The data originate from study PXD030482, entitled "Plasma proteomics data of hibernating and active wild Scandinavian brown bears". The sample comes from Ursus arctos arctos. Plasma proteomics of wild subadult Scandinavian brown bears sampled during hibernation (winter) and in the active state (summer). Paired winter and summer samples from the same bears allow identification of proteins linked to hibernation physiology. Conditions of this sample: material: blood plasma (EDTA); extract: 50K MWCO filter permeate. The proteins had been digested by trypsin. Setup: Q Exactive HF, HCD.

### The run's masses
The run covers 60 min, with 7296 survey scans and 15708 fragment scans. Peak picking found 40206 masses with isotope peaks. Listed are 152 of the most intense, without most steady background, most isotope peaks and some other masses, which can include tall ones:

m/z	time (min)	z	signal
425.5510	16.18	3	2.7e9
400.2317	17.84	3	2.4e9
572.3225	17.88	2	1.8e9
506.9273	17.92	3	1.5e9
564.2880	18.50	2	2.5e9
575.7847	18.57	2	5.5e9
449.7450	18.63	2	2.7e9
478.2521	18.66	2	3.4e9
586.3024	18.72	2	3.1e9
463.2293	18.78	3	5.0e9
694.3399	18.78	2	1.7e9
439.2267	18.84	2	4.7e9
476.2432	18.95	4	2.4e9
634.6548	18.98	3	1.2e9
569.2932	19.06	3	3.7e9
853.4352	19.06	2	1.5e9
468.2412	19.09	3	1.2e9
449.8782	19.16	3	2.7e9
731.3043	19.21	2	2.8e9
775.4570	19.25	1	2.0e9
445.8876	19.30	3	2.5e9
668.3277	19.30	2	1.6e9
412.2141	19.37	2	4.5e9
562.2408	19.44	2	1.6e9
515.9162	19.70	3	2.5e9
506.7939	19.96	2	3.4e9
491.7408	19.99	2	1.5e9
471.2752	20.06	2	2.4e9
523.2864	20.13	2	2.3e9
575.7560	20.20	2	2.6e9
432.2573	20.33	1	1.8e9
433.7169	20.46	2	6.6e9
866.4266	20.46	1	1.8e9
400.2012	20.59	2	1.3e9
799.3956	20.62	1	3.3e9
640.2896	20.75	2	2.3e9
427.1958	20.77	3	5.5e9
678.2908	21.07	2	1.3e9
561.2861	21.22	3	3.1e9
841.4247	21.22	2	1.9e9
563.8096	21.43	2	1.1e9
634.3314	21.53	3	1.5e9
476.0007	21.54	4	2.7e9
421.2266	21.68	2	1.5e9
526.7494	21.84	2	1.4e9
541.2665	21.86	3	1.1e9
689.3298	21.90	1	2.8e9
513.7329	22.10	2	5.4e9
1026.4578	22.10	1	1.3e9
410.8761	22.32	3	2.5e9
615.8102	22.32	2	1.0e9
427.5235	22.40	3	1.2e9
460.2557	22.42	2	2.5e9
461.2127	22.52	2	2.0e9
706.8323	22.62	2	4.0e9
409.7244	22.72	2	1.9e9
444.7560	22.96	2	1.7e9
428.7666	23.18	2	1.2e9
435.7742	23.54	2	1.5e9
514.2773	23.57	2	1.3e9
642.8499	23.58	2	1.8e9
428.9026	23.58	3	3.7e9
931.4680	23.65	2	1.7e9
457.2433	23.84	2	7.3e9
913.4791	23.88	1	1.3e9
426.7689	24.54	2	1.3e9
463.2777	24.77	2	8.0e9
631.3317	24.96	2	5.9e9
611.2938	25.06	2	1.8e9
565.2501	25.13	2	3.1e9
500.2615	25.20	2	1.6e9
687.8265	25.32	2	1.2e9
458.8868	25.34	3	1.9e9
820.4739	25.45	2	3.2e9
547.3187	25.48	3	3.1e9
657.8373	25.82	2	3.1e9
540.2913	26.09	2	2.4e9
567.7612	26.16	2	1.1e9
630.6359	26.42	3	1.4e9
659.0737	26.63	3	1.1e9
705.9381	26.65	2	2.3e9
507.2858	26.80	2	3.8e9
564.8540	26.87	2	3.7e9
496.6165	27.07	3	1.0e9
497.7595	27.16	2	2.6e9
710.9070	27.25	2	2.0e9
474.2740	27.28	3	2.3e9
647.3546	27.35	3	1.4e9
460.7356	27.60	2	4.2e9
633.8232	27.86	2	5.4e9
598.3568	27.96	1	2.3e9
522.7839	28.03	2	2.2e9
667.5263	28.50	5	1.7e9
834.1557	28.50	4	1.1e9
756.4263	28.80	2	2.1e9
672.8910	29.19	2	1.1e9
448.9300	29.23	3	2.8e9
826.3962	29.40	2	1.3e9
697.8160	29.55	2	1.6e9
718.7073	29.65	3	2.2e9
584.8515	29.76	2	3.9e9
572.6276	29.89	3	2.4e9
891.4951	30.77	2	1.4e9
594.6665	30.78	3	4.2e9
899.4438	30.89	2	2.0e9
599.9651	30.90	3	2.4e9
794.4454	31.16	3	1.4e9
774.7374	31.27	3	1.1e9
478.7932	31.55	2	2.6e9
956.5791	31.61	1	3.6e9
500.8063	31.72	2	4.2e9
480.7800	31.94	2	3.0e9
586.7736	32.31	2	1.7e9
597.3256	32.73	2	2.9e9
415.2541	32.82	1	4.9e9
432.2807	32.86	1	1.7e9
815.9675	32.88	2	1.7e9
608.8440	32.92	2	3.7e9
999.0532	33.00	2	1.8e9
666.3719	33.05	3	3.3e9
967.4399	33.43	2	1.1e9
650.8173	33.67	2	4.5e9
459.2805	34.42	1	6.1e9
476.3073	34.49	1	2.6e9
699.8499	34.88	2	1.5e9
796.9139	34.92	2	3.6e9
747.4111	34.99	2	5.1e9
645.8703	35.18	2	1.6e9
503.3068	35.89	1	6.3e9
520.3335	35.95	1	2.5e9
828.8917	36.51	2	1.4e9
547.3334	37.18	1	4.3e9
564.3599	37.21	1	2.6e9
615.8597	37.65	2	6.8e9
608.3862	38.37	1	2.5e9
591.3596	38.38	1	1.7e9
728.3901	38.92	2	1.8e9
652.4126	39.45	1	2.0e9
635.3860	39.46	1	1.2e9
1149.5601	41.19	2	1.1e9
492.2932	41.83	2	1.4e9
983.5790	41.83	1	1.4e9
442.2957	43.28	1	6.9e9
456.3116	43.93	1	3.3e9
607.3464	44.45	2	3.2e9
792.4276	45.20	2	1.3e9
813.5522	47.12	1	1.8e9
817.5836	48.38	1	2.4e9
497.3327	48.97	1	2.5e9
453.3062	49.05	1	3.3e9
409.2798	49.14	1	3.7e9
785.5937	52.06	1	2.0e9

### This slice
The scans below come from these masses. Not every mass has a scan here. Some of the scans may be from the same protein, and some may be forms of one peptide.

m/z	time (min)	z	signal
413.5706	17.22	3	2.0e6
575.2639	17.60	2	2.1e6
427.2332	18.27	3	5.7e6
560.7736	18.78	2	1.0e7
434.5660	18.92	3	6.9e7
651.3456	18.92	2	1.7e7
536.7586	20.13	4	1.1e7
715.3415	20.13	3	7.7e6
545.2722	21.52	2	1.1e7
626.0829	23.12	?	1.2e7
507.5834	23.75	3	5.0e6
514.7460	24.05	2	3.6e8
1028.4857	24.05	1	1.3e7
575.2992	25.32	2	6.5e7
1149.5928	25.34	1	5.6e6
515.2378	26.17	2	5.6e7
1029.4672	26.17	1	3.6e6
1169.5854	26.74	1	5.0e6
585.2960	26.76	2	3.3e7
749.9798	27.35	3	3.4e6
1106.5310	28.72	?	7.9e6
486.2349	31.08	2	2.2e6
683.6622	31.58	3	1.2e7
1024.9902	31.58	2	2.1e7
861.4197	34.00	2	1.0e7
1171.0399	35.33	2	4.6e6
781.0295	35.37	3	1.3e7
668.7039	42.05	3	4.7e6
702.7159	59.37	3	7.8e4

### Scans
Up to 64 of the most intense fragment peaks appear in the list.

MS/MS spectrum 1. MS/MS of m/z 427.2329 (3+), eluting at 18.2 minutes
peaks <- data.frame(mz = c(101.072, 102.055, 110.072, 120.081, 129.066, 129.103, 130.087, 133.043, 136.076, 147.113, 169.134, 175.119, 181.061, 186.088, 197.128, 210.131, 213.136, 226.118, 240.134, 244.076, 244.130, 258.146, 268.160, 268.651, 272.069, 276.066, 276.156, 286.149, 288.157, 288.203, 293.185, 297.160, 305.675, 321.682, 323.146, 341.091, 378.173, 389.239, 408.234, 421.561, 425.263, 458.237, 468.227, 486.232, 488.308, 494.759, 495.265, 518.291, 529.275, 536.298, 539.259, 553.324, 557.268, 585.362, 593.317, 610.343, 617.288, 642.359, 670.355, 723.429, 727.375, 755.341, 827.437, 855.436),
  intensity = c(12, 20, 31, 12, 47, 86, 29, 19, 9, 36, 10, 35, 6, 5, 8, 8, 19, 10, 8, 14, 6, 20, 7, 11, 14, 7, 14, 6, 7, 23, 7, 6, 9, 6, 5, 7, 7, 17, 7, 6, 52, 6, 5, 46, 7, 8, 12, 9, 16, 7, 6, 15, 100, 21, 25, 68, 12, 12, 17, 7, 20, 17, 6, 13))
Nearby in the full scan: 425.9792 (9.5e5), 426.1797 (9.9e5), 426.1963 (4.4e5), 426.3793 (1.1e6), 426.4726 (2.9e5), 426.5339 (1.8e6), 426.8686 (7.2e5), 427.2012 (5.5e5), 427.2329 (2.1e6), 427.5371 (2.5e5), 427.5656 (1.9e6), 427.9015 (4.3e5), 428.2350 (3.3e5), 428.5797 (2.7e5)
Sequence: ERAEALGQHLR
ID confidence: very strong
From: Apolipoprotein E (APOE, A0A384BKM2, Ursus maritimus)
Peak assignments: 101.07 (imm(Q)), 102.06 (a1), 110.07 (imm(H)), 175.12 (y1), 186.09 (int GQ), 213.14 (y3++), 268.65 (y4-NH3++), 286.15 (b2), 288.20 (y2), 297.16 (y5-NH3++), 305.68 (y5++), 323.15 (int GQH), 408.23 (y3-NH3), 421.56 (precursor-NH3+++), 425.26 (y3), 458.24 (a4), 468.23 (b4-H2O), 486.23 (b4), 529.28 (a5), 536.30 (y4-NH3), 539.26 (b5-H2O), 553.32 (y4), 557.27 (b5), 593.32 (y5-NH3), 610.34 (y5), 642.36 (a6), 670.36 (b6), 723.43 (y6), 727.38 (b7), 827.44 (a8), 855.44 (b8)

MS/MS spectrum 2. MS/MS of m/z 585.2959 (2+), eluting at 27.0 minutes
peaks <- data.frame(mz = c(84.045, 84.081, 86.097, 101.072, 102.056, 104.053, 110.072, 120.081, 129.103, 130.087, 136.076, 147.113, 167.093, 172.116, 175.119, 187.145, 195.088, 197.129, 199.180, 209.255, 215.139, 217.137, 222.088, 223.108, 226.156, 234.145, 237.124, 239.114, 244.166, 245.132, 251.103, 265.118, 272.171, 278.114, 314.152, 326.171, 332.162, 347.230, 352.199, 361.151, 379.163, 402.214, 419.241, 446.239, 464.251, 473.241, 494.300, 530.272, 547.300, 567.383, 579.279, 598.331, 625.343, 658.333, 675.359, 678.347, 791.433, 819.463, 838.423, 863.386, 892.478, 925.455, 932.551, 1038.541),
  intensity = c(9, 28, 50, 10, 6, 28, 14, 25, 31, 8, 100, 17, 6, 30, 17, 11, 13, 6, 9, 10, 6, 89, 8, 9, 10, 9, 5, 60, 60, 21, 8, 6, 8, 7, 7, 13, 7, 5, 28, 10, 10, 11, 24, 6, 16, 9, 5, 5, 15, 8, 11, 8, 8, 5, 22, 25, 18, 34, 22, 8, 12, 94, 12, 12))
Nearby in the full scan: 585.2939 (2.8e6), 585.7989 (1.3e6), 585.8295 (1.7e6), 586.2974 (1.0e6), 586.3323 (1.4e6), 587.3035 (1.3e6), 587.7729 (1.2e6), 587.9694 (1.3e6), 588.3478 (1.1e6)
Sequence: GGYTLVDGYPK
ID confidence: very strong
From: Hemopexin (HPX, A0A452SJY2, Ursus americanus)
Peak assignments: 84.08 (imm(K-NH3)), 86.10 (imm(L/I)), 129.10 (y1-H2O), 130.09 (y1-NH3), 136.08 (imm(Y)), 147.11 (y1), 226.16 (y2-H2O), 244.17 (y2), 278.11 (b3), 361.15 (b4-H2O), 379.16 (b4), 446.24 (y4-H2O), 464.25 (y4), 579.28 (y5), 678.35 (y6), 791.43 (y7), 892.48 (y8)
Probable co-eluting peptide: THLPEVFLSK, charge 2, m/z 585.83; its peaks: 234.15 (y2), 239.11 (b2), 347.23 (y3), 352.20 (b3), 494.30 (y4), 819.46 (y7), 932.55 (y8)

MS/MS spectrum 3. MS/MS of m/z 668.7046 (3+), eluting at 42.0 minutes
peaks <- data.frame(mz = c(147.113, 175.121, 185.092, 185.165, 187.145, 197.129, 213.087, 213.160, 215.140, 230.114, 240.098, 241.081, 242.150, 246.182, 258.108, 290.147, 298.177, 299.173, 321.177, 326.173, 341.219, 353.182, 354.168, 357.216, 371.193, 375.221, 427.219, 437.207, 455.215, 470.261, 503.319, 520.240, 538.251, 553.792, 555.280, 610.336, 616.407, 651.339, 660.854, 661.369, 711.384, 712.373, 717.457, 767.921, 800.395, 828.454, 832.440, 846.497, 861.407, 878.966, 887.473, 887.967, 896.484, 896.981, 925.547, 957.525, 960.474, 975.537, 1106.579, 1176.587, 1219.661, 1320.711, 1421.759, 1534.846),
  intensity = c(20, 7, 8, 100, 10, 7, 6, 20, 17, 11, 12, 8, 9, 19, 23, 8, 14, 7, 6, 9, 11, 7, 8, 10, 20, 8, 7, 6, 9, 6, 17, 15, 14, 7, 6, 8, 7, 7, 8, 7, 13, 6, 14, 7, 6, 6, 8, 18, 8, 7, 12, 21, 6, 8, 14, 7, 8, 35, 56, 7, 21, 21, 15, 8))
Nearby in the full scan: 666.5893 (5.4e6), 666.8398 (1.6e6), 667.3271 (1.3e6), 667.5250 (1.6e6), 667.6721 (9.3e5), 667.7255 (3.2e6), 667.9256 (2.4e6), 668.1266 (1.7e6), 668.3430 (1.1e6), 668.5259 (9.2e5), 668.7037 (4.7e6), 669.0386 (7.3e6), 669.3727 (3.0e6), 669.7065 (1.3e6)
Sequence: VIQELTTLMEETLKEVK
ID confidence: very strong
From: Apolipoprotein E (APOE, A0A384BKM2, Ursus maritimus)
Peak assignments: 147.11 (y1), 185.17 (a2), 187.15 (int LT-CO), 197.13 (int LT-H2O), 213.16 (b2), 215.14 (int LT), 230.11 (int QE-CO), 240.10 (int QE-H2O), 242.15 (int IQ), 246.18 (y2), 258.11 (int QE), 341.22 (b3), 353.18 (int IQE-H2O), 357.22 (y3-H2O), 371.19 (int IQE), 375.22 (y3), 470.26 (b4), 503.32 (y4), 553.79 (y9++), 610.34 (y10++), 616.41 (y5), 660.85 (y11++), 711.38 (y12++), 717.46 (y6), 767.92 (y13++), 832.44 (y14++), 846.50 (y7), 887.47 (y15-H2O++), 887.97 (y15-NH3++), 896.48 (y15++), 896.98 (y15++ 13C), 957.53 (y8-H2O), 975.54 (y8), 1106.58 (y9), 1219.66 (y10), 1320.71 (y11), 1421.76 (y12), 1534.85 (y13)

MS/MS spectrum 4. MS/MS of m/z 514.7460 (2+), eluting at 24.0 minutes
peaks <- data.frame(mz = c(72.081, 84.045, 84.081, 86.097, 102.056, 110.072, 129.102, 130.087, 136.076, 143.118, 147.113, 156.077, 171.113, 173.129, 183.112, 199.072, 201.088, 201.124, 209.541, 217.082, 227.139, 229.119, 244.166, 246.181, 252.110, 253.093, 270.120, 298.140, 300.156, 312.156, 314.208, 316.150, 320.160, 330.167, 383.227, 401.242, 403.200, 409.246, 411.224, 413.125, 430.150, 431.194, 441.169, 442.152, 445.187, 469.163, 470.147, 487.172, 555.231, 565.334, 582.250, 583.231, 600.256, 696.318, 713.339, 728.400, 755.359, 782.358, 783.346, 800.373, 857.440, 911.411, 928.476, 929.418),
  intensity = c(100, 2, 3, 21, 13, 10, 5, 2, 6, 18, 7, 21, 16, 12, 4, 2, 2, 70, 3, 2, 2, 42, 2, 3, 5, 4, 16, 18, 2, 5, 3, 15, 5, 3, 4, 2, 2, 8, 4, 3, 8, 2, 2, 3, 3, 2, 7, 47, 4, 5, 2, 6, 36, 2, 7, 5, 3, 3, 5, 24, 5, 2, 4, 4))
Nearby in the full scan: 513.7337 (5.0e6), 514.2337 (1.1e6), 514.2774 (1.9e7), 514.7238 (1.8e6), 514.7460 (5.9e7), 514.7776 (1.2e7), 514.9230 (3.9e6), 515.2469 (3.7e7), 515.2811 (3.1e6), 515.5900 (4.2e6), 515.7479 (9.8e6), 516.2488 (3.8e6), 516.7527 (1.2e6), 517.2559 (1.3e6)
Sequence: VESLLGC[+57.0215]NH
ID confidence: very strong
From: Hemopexin (HPX, A0A452SJY2, Ursus americanus)
Peak assignments: 72.08 (imm(V)), 84.05 (imm(E-H2O)), 86.10 (imm(L/I)), 102.06 (imm(E)), 110.07 (imm(H)), 156.08 (y1), 199.07 (int ES-H2O), 201.12 (a2), 217.08 (int ES), 229.12 (b2), 252.11 (y2-H2O), 253.09 (y2-NH3), 270.12 (y2), 298.14 (b3-H2O), 312.16 (int ESL-H2O), 314.21 (int SLL), 316.15 (b3), 330.17 (int ESL), 411.22 (b4-H2O), 413.13 (y3-NH3), 430.15 (y3), 445.19 (int LGC[+57.0215]N), 469.16 (y4-H2O), 470.15 (y4-NH3), 487.17 (y4), 583.23 (y5-NH3), 600.26 (y5), 696.32 (y6-NH3), 713.34 (y6), 782.36 (y7-H2O), 783.35 (y7-NH3), 800.37 (y7), 911.41 (y8-H2O), 929.42 (y8)
Probable co-eluting peptide: VAEYGVYVK, charge 2, m/z 514.28; its peaks: 147.11 (y1), 171.11 (b2), 246.18 (y2), 300.16 (b3), 409.25 (y3), 565.33 (y5), 728.40 (y6), 857.44 (y7), 928.48 (y8)

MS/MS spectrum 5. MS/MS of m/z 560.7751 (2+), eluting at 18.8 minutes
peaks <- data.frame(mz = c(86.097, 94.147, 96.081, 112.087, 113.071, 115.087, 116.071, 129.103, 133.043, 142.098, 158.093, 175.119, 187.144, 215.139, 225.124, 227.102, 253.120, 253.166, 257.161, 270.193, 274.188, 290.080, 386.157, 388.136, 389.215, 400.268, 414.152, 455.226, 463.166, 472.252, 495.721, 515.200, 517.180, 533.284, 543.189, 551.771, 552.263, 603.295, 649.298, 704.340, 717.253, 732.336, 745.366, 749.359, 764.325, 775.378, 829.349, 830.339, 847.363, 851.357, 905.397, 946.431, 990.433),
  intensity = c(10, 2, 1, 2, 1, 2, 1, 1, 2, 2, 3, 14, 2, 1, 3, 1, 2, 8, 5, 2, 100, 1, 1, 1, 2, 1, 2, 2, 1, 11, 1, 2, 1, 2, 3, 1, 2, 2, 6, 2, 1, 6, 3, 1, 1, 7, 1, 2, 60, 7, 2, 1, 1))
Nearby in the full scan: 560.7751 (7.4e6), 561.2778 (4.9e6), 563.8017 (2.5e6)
Sequence: LRSDMEDVR
ID confidence: very strong
From: Apolipoprotein E (APOE, A0A384BKM2, Ursus maritimus)
Peak assignments: 86.10 (imm(L/I)), 112.09 (imm(R-NH3)), 158.09 (y1-NH3), 175.12 (y1), 253.17 (b2-NH3), 257.16 (y2-NH3), 270.19 (b2), 274.19 (y2), 389.22 (y3), 455.23 (b4-NH3), 472.25 (b4), 495.72 (y8-NH3++), 551.77 (precursor-H2O++), 552.26 (precursor-NH3++), 603.30 (b5), 649.30 (y5), 704.34 (a6), 732.34 (b6), 764.33 (y6), 829.35 (b7-H2O), 830.34 (b7-NH3), 847.36 (b7), 851.36 (y7), 946.43 (b8), 990.43 (y8-NH3)

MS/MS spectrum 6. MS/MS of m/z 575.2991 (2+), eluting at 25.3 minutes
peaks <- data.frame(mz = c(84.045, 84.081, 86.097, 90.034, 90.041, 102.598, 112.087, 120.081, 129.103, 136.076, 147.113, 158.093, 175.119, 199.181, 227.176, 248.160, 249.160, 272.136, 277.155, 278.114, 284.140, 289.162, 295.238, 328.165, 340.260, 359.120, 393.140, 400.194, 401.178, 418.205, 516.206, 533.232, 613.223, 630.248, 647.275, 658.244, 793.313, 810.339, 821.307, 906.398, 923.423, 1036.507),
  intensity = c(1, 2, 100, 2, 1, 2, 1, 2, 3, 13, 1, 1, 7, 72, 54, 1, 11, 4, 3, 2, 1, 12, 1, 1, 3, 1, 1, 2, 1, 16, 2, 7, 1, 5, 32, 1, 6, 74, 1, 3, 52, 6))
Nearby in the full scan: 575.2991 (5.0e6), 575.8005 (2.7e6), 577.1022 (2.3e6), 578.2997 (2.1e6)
Sequence: LLIYNDENR
ID confidence: very strong
From: Ig-like domain-containing protein (A0A452QJG8, Ursus americanus)
Peak assignments: 84.05 (imm(E-H2O)), 86.10 (imm(L/I)), 112.09 (imm(R-NH3)), 136.08 (imm(Y)), 158.09 (y1-NH3), 175.12 (y1), 199.18 (a2), 227.18 (b2), 249.16 (int IY-CO), 272.14 (y2-NH3), 277.16 (int IY), 278.11 (int YN), 289.16 (y2), 340.26 (b3), 359.12 (int NDE), 393.14 (int YND), 400.19 (y3-H2O), 401.18 (y3-NH3), 418.21 (y3), 516.21 (y4-NH3), 533.23 (y4), 630.25 (y5-NH3), 647.28 (y5), 793.31 (y6-NH3), 810.34 (y6), 906.40 (y7-NH3), 923.42 (y7), 1036.51 (y8)

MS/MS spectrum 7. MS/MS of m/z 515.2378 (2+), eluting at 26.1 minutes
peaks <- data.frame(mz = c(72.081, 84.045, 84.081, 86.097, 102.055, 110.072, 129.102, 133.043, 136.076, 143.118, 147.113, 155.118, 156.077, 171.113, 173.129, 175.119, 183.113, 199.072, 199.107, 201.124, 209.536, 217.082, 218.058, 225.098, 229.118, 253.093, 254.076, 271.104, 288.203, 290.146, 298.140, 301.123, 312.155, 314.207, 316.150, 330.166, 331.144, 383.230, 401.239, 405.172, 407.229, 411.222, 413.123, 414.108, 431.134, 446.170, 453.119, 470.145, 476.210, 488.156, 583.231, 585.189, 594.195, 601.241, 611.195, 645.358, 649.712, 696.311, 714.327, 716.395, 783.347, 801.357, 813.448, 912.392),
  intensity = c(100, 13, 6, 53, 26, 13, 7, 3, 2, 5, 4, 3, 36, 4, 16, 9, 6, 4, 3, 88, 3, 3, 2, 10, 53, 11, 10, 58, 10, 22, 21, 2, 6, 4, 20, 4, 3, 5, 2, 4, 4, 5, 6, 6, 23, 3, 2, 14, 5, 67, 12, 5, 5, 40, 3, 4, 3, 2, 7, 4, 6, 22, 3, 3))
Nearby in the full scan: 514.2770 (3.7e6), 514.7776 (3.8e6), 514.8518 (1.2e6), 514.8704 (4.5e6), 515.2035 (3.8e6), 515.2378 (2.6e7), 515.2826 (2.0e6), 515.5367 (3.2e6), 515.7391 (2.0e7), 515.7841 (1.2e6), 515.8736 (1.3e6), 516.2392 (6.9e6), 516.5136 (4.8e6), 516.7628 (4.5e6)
Compared with scan 4, this peptide measures about 0.98 Da heavier. Recurring here: scan 4's b2, b3 and y1. Moved by the same mass: that scan's y2 to 271.10, y3 to 431.13, y4 to 488.16, y5 to 601.24, y6 to 714.33.
Sequence: VESLLGC[+57.0215]N[+0.9840]H
ID confidence: very strong
From: Hemopexin (HPX, A0A452SJY2, Ursus americanus)
Peak assignments: 72.08 (imm(V)), 84.05 (imm(E-H2O)), 86.10 (imm(L/I)), 102.06 (imm(E)), 110.07 (imm(H)), 133.04 (imm(C(cam))), 143.12 (int LG-CO), 156.08 (y1), 171.11 (int LG), 199.07 (int ES-H2O), 201.12 (a2), 217.08 (int ES), 218.06 (int GC[+57.0215]), 229.12 (b2), 253.09 (y2-H2O), 254.08 (y2-NH3), 271.10 (y2), 298.14 (b3-H2O), 301.12 (y5++), 312.16 (int ESL-H2O), 314.21 (int SLL), 316.15 (b3), 330.17 (int ESL), 331.14 (int LGC[+57.0215]), 411.22 (b4-H2O), 413.12 (y3-H2O), 414.11 (y3-NH3), 431.13 (y3), 446.17 (int LGC[+57.0215]N[+0.9840]), 470.15 (y4-H2O), 488.16 (y4), 601.24 (y5), 714.33 (y6), 783.35 (y7-H2O), 801.36 (y7), 912.39 (y8-H2O)

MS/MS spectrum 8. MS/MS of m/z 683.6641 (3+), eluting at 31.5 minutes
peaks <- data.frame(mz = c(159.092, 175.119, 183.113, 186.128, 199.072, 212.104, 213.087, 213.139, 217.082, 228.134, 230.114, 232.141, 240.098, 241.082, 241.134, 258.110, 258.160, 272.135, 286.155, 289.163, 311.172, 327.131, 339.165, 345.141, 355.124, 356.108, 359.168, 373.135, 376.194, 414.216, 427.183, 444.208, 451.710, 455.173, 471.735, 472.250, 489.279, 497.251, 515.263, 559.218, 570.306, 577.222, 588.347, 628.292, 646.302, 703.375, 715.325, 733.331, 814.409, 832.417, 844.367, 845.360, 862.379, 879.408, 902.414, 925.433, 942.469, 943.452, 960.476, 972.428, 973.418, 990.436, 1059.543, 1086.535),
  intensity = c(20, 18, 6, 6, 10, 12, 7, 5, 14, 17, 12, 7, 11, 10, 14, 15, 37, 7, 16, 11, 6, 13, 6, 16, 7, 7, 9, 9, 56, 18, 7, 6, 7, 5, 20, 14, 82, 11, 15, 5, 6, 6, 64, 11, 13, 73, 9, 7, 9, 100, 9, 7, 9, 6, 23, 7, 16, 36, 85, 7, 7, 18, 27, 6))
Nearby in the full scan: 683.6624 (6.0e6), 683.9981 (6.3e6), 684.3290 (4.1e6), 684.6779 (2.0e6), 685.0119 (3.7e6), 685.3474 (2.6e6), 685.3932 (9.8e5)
Sequence: WVQTMSEQVQEDVLSNR
ID confidence: very strong
From: Apolipoprotein E (APOE, A0A384BKM2, Ursus maritimus)
Peak assignments: 159.09 (imm(W)), 175.12 (y1), 199.07 (int SE-H2O), 212.10 (int QT-H2O), 217.08 (int SE), 228.13 (int VQ), 230.11 (int QT), 240.10 (int EQ-H2O), 258.11 (int EQ), 258.16 (a2), 272.14 (y2-NH3), 286.16 (b2), 289.16 (y2), 327.13 (int SEQ-H2O), 345.14 (int SEQ), 355.12 (int QED-H2O), 359.17 (y3-NH3), 373.14 (int QED), 376.19 (y3), 414.22 (b3), 444.21 (int SEQV), 471.74 (y8-H2O++), 472.25 (y4-NH3), 489.28 (y4), 497.25 (b4-H2O), 515.26 (b4), 588.35 (y5), 628.29 (b5-H2O), 646.30 (b5), 703.38 (y6), 715.33 (b6-H2O), 733.33 (b6), 814.41 (y7-H2O), 832.42 (y7), 844.37 (b7-H2O), 862.38 (b7), 942.47 (y8-H2O), 943.45 (y8-NH3), 960.48 (y8), 972.43 (b8-H2O), 973.42 (b8-NH3), 990.44 (b8), 1059.54 (y9)

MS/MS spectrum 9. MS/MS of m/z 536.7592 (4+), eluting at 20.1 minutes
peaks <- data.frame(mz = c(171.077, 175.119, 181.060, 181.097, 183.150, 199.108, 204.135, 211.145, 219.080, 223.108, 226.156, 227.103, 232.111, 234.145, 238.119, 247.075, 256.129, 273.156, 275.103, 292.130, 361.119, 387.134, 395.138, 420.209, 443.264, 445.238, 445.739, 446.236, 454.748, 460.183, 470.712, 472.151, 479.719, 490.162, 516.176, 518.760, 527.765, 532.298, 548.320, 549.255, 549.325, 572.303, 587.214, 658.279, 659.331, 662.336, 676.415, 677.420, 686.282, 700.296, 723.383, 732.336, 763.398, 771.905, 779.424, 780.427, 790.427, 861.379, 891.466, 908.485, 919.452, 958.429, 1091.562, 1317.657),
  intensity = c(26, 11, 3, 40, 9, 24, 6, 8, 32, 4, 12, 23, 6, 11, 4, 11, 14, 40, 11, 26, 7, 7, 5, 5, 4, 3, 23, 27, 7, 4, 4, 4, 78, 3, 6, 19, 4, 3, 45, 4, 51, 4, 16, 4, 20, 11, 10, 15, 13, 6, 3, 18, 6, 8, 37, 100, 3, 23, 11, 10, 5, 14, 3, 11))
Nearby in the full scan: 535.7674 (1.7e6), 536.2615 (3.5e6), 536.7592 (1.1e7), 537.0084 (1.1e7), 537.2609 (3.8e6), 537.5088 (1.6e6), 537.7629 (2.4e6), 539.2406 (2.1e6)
Sequence: DMEPEPKPEAETKLEGESK
ID confidence: very strong
From: Apolipoprotein E (APOE, A0A384BKM2, Ursus maritimus)
Peak assignments: 219.08 (a2), 234.15 (y2), 247.08 (b2), 420.21 (y4), 549.26 (y5), 659.33 (y12++), 662.34 (y6), 723.38 (y13++), 763.40 (y14-NH3++), 771.91 (y14++), 790.43 (y7), 1091.56 (y10), 1317.66 (y12)

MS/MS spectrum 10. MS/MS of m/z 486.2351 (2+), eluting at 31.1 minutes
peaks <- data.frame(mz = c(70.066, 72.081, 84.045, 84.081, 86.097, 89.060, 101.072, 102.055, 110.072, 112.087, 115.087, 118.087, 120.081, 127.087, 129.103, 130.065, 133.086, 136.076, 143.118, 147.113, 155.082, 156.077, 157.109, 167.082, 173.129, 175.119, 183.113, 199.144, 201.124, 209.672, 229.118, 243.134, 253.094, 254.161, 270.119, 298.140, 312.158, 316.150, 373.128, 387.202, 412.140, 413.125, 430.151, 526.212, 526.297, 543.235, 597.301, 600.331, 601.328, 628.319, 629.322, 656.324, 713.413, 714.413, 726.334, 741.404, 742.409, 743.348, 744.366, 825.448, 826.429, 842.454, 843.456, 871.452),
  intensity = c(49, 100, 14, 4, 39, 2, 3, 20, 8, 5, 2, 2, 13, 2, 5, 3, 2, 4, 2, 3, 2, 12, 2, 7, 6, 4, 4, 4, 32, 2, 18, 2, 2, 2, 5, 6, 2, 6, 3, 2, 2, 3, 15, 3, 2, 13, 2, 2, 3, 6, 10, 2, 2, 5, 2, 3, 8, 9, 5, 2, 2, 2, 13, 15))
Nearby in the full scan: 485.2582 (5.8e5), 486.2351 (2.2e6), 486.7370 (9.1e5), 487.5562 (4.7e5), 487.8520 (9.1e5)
Relative to scan 4, this peptide measures about 57.02 Da lighter. The peaks in common include scan 4's b2, b3, y1 and y2. Moved by the same mass: scan 4's y3 to 373.13, y4 to 430.15, y5 to 543.24, y6 to 656.32, y7 to 743.35.
Sequence: VESLLGCNH
ID confidence: very strong
From: Hemopexin (HPX, A0A452SJY2, Ursus americanus)
Peak assignments: 72.08 (imm(V)), 84.05 (imm(E-H2O)), 86.10 (imm(L/I)), 102.06 (imm(E)), 110.07 (imm(H)), 156.08 (y1), 201.12 (a2), 229.12 (b2), 253.09 (y2-NH3), 270.12 (y2), 298.14 (b3-H2O), 316.15 (b3), 373.13 (y3), 412.14 (y4-H2O), 413.13 (y4-NH3), 430.15 (y4), 526.21 (y5-NH3), 543.24 (y5), 656.32 (y6), 726.33 (y7-NH3), 743.35 (y7)

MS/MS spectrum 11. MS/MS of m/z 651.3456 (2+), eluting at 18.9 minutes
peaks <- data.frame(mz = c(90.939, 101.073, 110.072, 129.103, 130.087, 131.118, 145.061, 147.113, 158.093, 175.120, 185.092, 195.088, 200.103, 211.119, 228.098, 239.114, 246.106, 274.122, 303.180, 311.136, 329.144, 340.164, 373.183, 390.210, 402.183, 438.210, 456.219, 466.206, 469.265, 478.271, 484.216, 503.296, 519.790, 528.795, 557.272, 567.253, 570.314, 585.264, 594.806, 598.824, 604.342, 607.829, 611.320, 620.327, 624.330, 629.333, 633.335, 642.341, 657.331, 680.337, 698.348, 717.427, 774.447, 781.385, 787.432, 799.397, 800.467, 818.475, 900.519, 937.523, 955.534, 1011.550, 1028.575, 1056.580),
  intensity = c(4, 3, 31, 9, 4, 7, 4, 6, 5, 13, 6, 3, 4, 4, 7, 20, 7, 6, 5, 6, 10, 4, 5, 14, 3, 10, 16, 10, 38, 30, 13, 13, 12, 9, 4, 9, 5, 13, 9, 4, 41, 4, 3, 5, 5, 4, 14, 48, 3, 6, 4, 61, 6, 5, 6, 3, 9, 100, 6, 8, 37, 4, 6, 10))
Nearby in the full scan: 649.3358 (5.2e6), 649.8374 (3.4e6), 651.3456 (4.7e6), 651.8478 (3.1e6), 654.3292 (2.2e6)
Sequence: SGTTHTLTISGAR
ID confidence: very strong
From: a variant or close relative of Ig-like domain-containing protein (A0A452RK16, Ursus americanus)
Peak assignments: 110.07 (imm(H)), 145.06 (b2), 158.09 (y1-NH3), 175.12 (y1), 211.12 (int TH-CO), 228.10 (b3-H2O), 239.11 (int TH), 246.11 (b3), 303.18 (y3), 329.14 (b4-H2O), 340.16 (int TTH), 373.18 (y4-NH3), 390.21 (y4), 456.22 (a5), 466.21 (b5-H2O), 469.27 (y9-H2O++), 478.27 (y9++), 484.22 (b5), 503.30 (y5), 519.79 (y10-H2O++), 528.80 (y10++), 557.27 (a6), 567.25 (b6-H2O), 570.31 (y11-H2O++), 585.26 (b6), 598.82 (y12-H2O++), 604.34 (y6), 607.83 (y12++), 642.34 (precursor-H2O++), 680.34 (b7-H2O), 698.35 (b7), 717.43 (y7), 781.39 (b8-H2O), 799.40 (b8), 800.47 (y8-H2O), 818.48 (y8), 937.52 (y9-H2O), 955.53 (y9), 1056.58 (y10)

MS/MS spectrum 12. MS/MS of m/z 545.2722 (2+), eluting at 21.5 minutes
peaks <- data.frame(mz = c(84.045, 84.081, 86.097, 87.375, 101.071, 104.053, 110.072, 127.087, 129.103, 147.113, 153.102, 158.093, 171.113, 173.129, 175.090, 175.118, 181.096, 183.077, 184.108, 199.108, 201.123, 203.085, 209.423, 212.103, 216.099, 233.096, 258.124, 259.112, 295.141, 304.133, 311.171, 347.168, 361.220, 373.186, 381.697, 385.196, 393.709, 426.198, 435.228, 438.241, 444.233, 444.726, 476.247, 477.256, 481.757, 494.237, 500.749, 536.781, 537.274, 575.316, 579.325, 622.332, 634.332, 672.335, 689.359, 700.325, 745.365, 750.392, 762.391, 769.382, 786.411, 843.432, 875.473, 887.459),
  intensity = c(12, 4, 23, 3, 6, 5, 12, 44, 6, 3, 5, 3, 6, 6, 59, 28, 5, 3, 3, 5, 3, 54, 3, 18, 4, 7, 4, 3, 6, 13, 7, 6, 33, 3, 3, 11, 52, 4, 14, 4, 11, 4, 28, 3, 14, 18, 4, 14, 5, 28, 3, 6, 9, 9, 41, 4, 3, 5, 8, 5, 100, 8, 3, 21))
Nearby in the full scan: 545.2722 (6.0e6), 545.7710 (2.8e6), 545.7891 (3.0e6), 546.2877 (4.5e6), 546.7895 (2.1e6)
Sequence: AMTPNVDSVR
ID confidence: very strong
From: LRRCT domain-containing protein (A0A452QF24, Ursus americanus)
Peak assignments: 104.05 (imm(M)), 158.09 (y1-NH3), 171.11 (int TP-CO), 175.09 (a2), 175.12 (y1), 181.10 (int TP-H2O), 184.11 (int PN-CO), 199.11 (int TP), 203.09 (b2), 212.10 (int PN), 233.10 (int MT), 304.13 (b3), 311.17 (int PNV), 361.22 (y3), 385.20 (y7-NH3++), 393.71 (y7++), 426.20 (int PNVD), 435.23 (y8-H2O++), 444.23 (y8++), 476.25 (y4), 500.75 (y9-H2O++), 575.32 (y5), 672.34 (y6-NH3), 689.36 (y6), 769.38 (y7-NH3), 786.41 (y7), 887.46 (y8)

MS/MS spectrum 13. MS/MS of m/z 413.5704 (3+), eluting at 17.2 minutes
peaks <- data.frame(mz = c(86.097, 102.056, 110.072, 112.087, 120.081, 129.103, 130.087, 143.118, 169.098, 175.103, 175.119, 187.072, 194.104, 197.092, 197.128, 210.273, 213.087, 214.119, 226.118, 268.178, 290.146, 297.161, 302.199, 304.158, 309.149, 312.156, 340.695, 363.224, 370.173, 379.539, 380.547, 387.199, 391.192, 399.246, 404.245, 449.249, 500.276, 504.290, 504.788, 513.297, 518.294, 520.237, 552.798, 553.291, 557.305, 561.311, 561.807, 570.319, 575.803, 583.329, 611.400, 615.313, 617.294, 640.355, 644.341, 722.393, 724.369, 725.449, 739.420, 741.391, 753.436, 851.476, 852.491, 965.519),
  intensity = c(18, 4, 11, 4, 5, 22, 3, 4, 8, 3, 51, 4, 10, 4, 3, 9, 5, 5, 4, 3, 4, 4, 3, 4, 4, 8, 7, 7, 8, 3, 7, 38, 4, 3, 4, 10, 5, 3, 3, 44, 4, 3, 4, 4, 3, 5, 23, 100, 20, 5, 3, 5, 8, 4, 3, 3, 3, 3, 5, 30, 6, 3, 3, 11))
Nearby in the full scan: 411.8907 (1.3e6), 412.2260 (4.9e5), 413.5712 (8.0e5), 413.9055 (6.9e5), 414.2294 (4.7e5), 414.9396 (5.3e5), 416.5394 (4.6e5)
Sequence: no confident match

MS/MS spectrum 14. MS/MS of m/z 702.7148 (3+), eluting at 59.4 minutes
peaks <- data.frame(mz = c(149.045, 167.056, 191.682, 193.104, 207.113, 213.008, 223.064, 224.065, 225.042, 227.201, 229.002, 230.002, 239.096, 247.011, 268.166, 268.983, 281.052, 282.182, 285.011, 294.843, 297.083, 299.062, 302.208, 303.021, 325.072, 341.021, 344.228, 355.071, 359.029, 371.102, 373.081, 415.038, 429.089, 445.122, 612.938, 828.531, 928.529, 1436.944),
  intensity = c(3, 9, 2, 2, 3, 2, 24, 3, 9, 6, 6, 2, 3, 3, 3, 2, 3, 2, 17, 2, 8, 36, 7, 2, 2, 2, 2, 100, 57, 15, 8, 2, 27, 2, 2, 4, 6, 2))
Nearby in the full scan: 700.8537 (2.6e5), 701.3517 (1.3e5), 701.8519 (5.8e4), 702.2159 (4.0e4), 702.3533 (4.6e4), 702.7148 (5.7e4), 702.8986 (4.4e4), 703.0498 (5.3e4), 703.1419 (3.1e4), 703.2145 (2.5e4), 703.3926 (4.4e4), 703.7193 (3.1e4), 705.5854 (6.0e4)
Sequence: no reliable match

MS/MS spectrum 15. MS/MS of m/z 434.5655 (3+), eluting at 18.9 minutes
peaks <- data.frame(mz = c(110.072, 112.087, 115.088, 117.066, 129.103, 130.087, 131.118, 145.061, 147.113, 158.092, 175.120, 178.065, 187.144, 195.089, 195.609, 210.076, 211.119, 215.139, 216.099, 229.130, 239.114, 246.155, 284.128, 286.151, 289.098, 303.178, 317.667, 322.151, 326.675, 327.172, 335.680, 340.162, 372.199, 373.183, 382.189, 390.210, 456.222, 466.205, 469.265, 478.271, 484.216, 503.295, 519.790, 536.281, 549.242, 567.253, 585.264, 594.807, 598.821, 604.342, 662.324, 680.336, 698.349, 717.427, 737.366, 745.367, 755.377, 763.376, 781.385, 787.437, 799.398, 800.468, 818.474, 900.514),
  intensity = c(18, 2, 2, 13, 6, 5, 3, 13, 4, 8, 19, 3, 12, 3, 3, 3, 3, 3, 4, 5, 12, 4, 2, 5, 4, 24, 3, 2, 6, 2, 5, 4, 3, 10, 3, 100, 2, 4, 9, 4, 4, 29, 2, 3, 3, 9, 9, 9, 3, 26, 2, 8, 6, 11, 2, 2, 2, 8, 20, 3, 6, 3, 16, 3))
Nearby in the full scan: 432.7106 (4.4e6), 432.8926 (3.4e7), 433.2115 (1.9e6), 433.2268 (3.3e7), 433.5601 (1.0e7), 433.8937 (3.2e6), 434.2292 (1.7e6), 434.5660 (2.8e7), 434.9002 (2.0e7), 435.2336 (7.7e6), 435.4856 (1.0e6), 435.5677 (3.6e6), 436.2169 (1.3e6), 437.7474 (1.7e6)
The same neutral mass as scan 11, at another charge and at about the same time. Shared peaks include that scan's y1, y3, y4, y5, y6, y7, y8 and y9++.
Sequence: SGTTHTLTISGAR
ID confidence: very strong
From: a variant or close relative of Ig-like domain-containing protein (A0A452RK16, Ursus americanus)
Peak assignments: 110.07 (imm(H)), 112.09 (imm(R-NH3)), 117.07 (a2), 145.06 (b2), 158.09 (y1-NH3), 175.12 (y1), 187.14 (int TL-CO), 195.61 (y4++), 211.12 (int TH-CO), 215.14 (int TL), 216.10 (int SGA), 229.13 (y2-NH3), 239.11 (int TH), 246.16 (y2), 284.13 (b6-H2O++), 286.15 (y3-NH3), 303.18 (y3), 322.15 (int TTH-H2O), 340.16 (int TTH), 372.20 (y4-H2O), 373.18 (y4-NH3), 390.21 (y4), 456.22 (a5), 466.21 (b5-H2O), 469.27 (y9-H2O++), 478.27 (y9++), 484.22 (b5), 503.30 (y5), 519.79 (y10-H2O++), 567.25 (b6-H2O), 585.26 (b6), 598.82 (y12-H2O++), 604.34 (y6), 680.34 (b7-H2O), 698.35 (b7), 717.43 (y7), 781.39 (b8-H2O), 799.40 (b8), 800.47 (y8-H2O), 818.47 (y8)

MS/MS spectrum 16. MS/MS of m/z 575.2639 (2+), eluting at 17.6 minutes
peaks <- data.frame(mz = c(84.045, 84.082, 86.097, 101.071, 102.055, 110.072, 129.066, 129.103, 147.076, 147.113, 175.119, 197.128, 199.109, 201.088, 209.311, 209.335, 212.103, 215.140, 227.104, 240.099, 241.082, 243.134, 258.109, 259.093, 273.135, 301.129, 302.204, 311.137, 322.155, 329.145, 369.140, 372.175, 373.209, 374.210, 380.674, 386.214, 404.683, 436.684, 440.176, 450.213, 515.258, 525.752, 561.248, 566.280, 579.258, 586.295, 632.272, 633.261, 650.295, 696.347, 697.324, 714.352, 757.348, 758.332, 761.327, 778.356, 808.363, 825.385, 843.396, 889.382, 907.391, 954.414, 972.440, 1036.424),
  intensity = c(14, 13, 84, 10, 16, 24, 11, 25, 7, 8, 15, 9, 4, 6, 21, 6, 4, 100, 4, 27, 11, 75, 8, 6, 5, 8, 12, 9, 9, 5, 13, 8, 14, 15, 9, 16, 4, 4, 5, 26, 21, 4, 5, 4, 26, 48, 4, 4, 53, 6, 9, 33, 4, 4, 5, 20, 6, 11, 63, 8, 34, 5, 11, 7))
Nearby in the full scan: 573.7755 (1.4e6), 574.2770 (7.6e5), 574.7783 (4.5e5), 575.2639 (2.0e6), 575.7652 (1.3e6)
Sequence: LEEQAEQM[+15.9949]R
ID confidence: very strong
From: Apolipoprotein E (APOE, A0A384BKM2, Ursus maritimus)
Peak assignments: 84.05 (imm(E-H2O)), 86.10 (imm(L/I)), 101.07 (imm(Q)), 102.06 (imm(E)), 175.12 (y1), 201.09 (int AE), 215.14 (a2), 240.10 (int EQ-H2O), 241.08 (int EE-H2O), 243.13 (b2), 258.11 (int EQ), 259.09 (int EE), 311.14 (int EQA-H2O), 322.16 (y2), 329.15 (int EQA), 372.18 (b3), 380.67 (y6-H2O++), 386.21 (y3-CH4SO), 450.21 (y3), 515.26 (y4-CH4SO), 561.25 (y4-H2O), 579.26 (y4), 586.30 (y5-CH4SO), 633.26 (y5-NH3), 650.30 (y5), 714.35 (y6-CH4SO), 761.33 (y6-NH3), 778.36 (y6), 843.40 (y7-CH4SO), 889.38 (y7-H2O), 907.39 (y7), 972.44 (y8-CH4SO)

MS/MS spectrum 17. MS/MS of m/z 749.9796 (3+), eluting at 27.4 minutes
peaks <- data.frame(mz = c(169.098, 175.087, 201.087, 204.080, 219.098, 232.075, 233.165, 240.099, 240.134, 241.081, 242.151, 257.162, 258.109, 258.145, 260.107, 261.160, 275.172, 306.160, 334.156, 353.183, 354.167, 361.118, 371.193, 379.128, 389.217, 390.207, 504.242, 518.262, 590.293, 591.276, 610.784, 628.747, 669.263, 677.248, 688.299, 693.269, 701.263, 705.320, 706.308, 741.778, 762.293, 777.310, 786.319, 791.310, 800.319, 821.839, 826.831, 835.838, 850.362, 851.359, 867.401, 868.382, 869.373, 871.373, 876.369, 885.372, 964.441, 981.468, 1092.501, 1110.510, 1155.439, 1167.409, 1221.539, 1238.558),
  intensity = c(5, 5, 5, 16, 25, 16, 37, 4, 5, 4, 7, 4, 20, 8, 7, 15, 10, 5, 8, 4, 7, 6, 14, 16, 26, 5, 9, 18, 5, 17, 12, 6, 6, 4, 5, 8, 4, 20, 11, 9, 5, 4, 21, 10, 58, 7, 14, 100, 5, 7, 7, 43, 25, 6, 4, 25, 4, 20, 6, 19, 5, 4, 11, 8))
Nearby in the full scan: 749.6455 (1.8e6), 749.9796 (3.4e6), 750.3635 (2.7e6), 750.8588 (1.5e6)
Sequence: FWGQHDC[+57.0215]SHTEDVAVVC[+57.0215]AE at M+1
ID confidence: very strong
From: CD5 antigen-like (CD5L, A0A384CWW9, Ursus maritimus)
Peak assignments: 201.09 (y2-H2O), 219.10 (y2), 306.16 (a2), 334.16 (b2), 361.12 (y3-H2O), 379.13 (y3), 628.75 (b10++), 693.27 (b11++), 741.78 (b12-H2O++), 791.31 (b13-H2O++), 800.32 (b13++), 826.83 (b14-H2O++), 835.84 (b14++), 876.37 (b15-H2O++), 885.37 (b15++), 1092.50 (y10), 1155.44 (b9)

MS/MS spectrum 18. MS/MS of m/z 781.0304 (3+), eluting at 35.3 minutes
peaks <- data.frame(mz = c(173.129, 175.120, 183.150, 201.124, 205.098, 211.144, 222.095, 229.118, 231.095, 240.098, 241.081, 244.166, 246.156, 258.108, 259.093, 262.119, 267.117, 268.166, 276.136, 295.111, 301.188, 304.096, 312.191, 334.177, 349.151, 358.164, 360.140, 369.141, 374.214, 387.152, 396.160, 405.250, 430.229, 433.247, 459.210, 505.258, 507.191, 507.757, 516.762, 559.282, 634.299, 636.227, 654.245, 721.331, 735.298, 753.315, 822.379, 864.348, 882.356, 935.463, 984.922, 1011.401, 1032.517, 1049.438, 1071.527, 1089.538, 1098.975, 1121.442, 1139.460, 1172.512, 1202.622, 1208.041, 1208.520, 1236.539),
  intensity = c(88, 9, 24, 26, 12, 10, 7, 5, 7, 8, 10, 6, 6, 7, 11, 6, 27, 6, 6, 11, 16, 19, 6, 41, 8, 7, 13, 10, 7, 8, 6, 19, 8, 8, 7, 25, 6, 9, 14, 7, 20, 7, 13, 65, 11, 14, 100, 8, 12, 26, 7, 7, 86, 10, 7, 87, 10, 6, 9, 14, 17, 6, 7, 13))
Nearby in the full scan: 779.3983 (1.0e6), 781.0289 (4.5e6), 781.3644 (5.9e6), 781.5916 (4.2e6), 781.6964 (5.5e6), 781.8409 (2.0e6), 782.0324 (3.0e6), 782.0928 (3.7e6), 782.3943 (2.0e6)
Sequence: MYTEEVEEQLGPLTSEMQAR
ID confidence: very strong
From: Apolipoprotein E (APOE, A0A384BKM2, Ursus maritimus)
Peak assignments: 175.12 (y1), 183.15 (int PL-CO), 201.12 (int EV-CO), 211.14 (int PL), 229.12 (int EV), 240.10 (int EQ-H2O), 241.08 (int EE-H2O), 246.16 (y2), 258.11 (int EQ), 259.09 (int EE), 267.12 (a2), 268.17 (int LGP), 295.11 (b2), 312.19 (int PLT), 358.16 (int EEV), 360.14 (int TEE), 369.14 (int EEQ-H2O), 374.21 (y3), 387.15 (int EEQ), 396.16 (b3), 459.21 (int TEEV), 505.26 (y4), 507.19 (b4-H2O), 507.76 (y9-H2O++), 516.76 (y9++), 634.30 (y5), 654.25 (b5), 721.33 (y6), 735.30 (b6-H2O), 753.32 (b6), 822.38 (y7), 864.35 (b7-H2O), 882.36 (b7), 935.46 (y8), 1011.40 (b8), 1032.52 (y9), 1071.53 (y10-H2O), 1089.54 (y10), 1121.44 (b9-H2O), 1139.46 (b9), 1202.62 (y11)

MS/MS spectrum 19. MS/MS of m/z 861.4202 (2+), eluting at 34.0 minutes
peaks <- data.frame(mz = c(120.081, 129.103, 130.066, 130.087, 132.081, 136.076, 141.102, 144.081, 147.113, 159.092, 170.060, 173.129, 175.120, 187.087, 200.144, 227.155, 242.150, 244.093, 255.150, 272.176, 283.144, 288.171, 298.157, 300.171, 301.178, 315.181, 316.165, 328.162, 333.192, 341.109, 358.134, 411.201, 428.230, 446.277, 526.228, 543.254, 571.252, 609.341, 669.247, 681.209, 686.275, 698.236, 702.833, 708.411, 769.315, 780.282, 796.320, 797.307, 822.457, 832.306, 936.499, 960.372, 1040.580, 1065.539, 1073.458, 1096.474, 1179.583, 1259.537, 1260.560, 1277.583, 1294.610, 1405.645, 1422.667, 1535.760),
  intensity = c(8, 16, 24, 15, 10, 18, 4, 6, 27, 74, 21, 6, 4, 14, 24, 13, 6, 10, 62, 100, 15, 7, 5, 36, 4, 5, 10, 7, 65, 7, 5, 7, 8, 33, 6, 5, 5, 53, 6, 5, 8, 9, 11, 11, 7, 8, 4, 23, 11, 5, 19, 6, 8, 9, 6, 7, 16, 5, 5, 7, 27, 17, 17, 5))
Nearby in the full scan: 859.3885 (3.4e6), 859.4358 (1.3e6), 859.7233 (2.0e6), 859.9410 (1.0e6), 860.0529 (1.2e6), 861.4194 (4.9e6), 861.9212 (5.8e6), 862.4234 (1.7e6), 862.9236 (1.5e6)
Sequence: WLQDNENNVYLWK
ID confidence: very strong
From: LRRCT domain-containing protein (A0A452QF24, Ursus americanus)
Peak assignments: 129.10 (y1-H2O), 130.09 (y1-NH3), 136.08 (imm(Y)), 147.11 (y1), 159.09 (imm(W)), 242.15 (int LQ), 244.09 (int QD), 272.18 (a2), 300.17 (b2), 315.18 (y2-H2O), 316.17 (y2-NH3), 328.16 (int NNV), 333.19 (y2), 358.13 (int QDN), 411.20 (b3-NH3), 428.23 (b3), 446.28 (y3), 526.23 (b4-NH3), 543.25 (b4), 609.34 (y4), 702.83 (y11-H2O++), 708.41 (y5), 769.32 (b6-NH3), 822.46 (y6), 936.50 (y7), 1065.54 (y8), 1096.47 (b9-NH3), 1179.58 (y9), 1259.54 (b10-NH3), 1277.58 (y10-NH3), 1294.61 (y10), 1405.65 (y11-NH3), 1422.67 (y11), 1535.76 (y12)

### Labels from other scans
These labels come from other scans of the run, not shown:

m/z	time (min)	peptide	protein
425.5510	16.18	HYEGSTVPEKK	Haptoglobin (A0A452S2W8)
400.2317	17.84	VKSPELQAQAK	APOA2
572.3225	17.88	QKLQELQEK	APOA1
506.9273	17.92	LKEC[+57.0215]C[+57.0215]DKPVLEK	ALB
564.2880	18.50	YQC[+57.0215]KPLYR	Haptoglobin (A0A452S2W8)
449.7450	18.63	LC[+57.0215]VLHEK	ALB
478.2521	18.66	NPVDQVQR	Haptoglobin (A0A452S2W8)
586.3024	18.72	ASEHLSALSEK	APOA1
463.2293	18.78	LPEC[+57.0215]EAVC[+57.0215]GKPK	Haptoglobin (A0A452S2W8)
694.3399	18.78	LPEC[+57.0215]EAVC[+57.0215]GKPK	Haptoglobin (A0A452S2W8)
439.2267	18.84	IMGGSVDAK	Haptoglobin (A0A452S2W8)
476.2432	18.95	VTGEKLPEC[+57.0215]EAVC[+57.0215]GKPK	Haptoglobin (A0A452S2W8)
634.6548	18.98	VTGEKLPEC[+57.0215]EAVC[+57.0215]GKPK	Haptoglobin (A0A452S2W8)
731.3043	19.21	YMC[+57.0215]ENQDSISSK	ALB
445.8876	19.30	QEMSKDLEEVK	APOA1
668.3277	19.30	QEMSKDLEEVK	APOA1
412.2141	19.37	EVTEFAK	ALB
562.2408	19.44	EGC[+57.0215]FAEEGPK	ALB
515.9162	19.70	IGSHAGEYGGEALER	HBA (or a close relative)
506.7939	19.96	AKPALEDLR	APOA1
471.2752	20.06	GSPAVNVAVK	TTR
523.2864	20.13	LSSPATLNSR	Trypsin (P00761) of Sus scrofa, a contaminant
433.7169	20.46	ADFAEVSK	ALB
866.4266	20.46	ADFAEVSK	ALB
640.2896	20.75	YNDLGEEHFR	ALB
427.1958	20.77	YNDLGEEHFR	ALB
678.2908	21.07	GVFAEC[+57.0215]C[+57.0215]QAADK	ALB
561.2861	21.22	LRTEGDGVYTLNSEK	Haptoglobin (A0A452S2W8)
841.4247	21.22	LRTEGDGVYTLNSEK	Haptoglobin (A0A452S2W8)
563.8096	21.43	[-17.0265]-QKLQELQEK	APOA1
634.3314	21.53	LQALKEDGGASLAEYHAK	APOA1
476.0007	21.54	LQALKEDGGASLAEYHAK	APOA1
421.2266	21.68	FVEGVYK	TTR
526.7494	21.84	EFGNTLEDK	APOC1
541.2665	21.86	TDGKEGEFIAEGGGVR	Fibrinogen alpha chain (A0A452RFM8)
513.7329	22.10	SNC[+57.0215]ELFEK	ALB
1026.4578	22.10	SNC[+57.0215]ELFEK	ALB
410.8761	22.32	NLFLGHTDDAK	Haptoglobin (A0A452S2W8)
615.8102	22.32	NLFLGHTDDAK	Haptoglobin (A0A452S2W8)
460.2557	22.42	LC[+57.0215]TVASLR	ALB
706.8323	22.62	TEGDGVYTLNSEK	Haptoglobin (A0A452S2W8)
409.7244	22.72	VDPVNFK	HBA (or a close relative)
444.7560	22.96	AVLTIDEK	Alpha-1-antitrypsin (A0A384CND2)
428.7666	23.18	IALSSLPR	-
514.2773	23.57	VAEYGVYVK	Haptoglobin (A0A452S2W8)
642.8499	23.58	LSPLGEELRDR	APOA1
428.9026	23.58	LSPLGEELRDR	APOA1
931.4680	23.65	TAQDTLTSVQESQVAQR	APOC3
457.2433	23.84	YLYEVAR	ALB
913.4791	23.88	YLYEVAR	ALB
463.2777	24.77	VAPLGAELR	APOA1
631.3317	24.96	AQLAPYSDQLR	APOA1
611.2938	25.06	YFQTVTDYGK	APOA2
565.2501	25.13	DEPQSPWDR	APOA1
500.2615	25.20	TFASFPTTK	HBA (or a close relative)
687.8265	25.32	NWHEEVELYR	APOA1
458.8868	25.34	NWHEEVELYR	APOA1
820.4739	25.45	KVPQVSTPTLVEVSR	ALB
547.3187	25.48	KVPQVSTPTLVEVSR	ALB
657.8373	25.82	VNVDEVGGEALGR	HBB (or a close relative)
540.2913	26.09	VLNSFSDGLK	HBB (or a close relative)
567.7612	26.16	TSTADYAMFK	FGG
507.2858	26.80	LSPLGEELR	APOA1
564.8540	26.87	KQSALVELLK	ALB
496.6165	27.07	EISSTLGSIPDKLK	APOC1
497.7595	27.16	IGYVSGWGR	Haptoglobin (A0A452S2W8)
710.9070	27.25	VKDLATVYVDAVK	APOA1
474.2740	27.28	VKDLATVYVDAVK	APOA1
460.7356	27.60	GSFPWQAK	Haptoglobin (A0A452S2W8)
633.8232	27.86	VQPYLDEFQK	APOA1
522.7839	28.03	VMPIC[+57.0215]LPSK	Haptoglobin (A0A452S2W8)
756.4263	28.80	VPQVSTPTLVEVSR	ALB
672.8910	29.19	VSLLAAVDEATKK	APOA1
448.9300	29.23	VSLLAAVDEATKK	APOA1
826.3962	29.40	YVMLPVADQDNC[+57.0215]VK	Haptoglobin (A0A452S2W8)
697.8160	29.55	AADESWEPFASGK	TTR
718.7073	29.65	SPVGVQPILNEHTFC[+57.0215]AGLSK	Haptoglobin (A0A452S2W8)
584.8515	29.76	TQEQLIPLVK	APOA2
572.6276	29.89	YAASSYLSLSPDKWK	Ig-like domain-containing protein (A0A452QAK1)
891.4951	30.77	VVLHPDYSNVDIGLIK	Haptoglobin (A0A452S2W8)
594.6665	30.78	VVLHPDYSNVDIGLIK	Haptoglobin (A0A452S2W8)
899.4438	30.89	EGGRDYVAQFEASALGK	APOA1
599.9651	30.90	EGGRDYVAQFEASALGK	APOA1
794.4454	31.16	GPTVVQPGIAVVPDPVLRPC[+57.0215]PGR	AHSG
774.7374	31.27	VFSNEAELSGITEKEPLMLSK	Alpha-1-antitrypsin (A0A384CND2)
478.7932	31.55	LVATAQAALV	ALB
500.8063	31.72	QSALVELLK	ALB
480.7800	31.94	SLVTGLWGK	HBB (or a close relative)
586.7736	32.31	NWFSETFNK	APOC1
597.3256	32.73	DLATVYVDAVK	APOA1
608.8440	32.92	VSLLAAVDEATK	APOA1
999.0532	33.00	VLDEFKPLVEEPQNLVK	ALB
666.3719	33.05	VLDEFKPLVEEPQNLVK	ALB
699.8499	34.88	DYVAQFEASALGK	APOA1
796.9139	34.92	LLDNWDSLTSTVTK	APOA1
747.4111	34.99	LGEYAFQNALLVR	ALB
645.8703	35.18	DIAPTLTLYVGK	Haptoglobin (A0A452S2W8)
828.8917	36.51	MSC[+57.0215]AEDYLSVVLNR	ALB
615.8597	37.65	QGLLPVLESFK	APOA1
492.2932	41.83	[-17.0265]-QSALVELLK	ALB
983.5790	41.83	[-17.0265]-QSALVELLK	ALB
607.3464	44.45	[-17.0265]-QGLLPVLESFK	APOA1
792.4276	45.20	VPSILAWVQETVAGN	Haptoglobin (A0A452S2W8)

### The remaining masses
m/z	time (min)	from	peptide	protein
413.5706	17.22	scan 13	unknown	-
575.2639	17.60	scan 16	LEEQAEQM[+15.9949]R	APOE
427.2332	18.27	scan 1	ERAEALGQHLR	APOE
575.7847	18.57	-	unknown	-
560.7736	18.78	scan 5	LRSDMEDVR	APOE
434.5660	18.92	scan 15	SGTTHTLTISGAR	a variant or close relative of Ig-like domain-containing protein (A0A452RK16)
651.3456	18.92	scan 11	SGTTHTLTISGAR	a variant or close relative of Ig-like domain-containing protein (A0A452RK16)
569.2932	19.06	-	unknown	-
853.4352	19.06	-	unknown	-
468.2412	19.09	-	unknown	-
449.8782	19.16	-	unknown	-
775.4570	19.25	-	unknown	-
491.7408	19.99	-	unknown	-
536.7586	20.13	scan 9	DMEPEPKPEAETKLEGESK	APOE
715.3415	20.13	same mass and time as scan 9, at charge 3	DMEPEPKPEAETKLEGESK	APOE
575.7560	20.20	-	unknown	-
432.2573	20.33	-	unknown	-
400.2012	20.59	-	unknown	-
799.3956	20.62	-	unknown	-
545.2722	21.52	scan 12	AMTPNVDSVR	LRRCT domain-containing protein (A0A452QF24)
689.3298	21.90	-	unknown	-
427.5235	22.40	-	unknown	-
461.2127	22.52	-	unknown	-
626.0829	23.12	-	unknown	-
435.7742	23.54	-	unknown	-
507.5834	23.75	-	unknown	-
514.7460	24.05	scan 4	VESLLGC[+57.0215]NH	HPX
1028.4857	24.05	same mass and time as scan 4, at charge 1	VESLLGC[+57.0215]NH	HPX
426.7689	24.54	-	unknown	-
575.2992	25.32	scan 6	LLIYNDENR	Ig-like domain-containing protein (A0A452QJG8)
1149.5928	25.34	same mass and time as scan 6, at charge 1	LLIYNDENR	Ig-like domain-containing protein (A0A452QJG8)
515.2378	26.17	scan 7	VESLLGC[+57.0215]N[+0.9840]H	HPX
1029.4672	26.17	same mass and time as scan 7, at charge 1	VESLLGC[+57.0215]N[+0.9840]H	HPX
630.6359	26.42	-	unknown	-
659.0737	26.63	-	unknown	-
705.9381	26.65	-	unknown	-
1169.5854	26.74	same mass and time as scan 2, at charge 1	GGYTLVDGYPK	HPX
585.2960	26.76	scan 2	GGYTLVDGYPK	HPX
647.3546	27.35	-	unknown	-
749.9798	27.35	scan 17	FWGQHDC[+57.0215]SHTEDVAVVC[+57.0215]AE at M+1	CD5L
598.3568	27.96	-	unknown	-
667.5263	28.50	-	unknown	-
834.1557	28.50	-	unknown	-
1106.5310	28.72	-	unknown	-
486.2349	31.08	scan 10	VESLLGCNH	HPX
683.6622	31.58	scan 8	WVQTMSEQVQEDVLSNR	APOE
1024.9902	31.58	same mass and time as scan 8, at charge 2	WVQTMSEQVQEDVLSNR	APOE
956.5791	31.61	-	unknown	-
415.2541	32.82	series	likely a PEG-type polymer or detergent, in a series 44.026 Da apart in neutral mass	-
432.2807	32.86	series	likely a PEG-type polymer or detergent, in a series 44.026 Da apart in neutral mass	-
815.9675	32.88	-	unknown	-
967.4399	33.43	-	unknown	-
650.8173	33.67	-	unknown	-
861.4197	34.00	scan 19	WLQDNENNVYLWK	LRRCT domain-containing protein (A0A452QF24)
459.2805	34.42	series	likely a PEG-type polymer or detergent, in a series 44.026 Da apart in neutral mass	-
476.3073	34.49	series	likely a PEG-type polymer or detergent, in a series 44.026 Da apart in neutral mass	-
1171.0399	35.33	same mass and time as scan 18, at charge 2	MYTEEVEEQLGPLTSEMQAR	APOE
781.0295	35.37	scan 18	MYTEEVEEQLGPLTSEMQAR	APOE
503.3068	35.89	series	likely a PEG-type polymer or detergent, in a series 44.026 Da apart in neutral mass	-
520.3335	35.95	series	likely a PEG-type polymer or detergent, in a series 44.026 Da apart in neutral mass	-
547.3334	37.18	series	likely a PEG-type polymer or detergent, in a series 44.026 Da apart in neutral mass	-
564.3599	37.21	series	likely a PEG-type polymer or detergent, in a series 44.026 Da apart in neutral mass	-
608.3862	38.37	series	likely a PEG-type polymer or detergent, in a series 44.026 Da apart in neutral mass	-
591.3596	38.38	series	likely a PEG-type polymer or detergent, in a series 44.026 Da apart in neutral mass	-
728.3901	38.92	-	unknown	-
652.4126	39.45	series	likely a PEG-type polymer or detergent, in a series 44.026 Da apart in neutral mass	-
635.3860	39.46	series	likely a PEG-type polymer or detergent, in a series 44.026 Da apart in neutral mass	-
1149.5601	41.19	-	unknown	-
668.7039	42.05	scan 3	VIQELTTLMEETLKEVK	APOE
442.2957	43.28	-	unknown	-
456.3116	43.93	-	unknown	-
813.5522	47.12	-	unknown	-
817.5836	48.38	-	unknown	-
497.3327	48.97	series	likely a PEG-type polymer or detergent, in a series 44.026 Da apart in neutral mass	-
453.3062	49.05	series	likely a PEG-type polymer or detergent, in a series 44.026 Da apart in neutral mass	-
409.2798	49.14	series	likely a PEG-type polymer or detergent, in a series 44.026 Da apart in neutral mass	-
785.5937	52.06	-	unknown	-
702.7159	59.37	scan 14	unknown	-

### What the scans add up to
- Scans 1, 3, 5, 8, 9, 16 and 18: 7 peptides of Apolipoprotein E (APOE, A0A384BKM2, Ursus maritimus). These scans cover residues 19-37, 63-116, 128-136, 229-239 and 267-275 of its 323 residues.
- Scans 2, 4, 7 and 10: 2 peptides of Hemopexin (HPX, A0A452SJY2, Ursus americanus). These scans cover residues 335-345 and 456-464 of its 464 residues.
- Scans 12 and 19: 2 peptides of LRRCT domain-containing protein (A0A452QF24, Ursus americanus). These scans cover residues 235-247 and 254-263 of its 390 residues.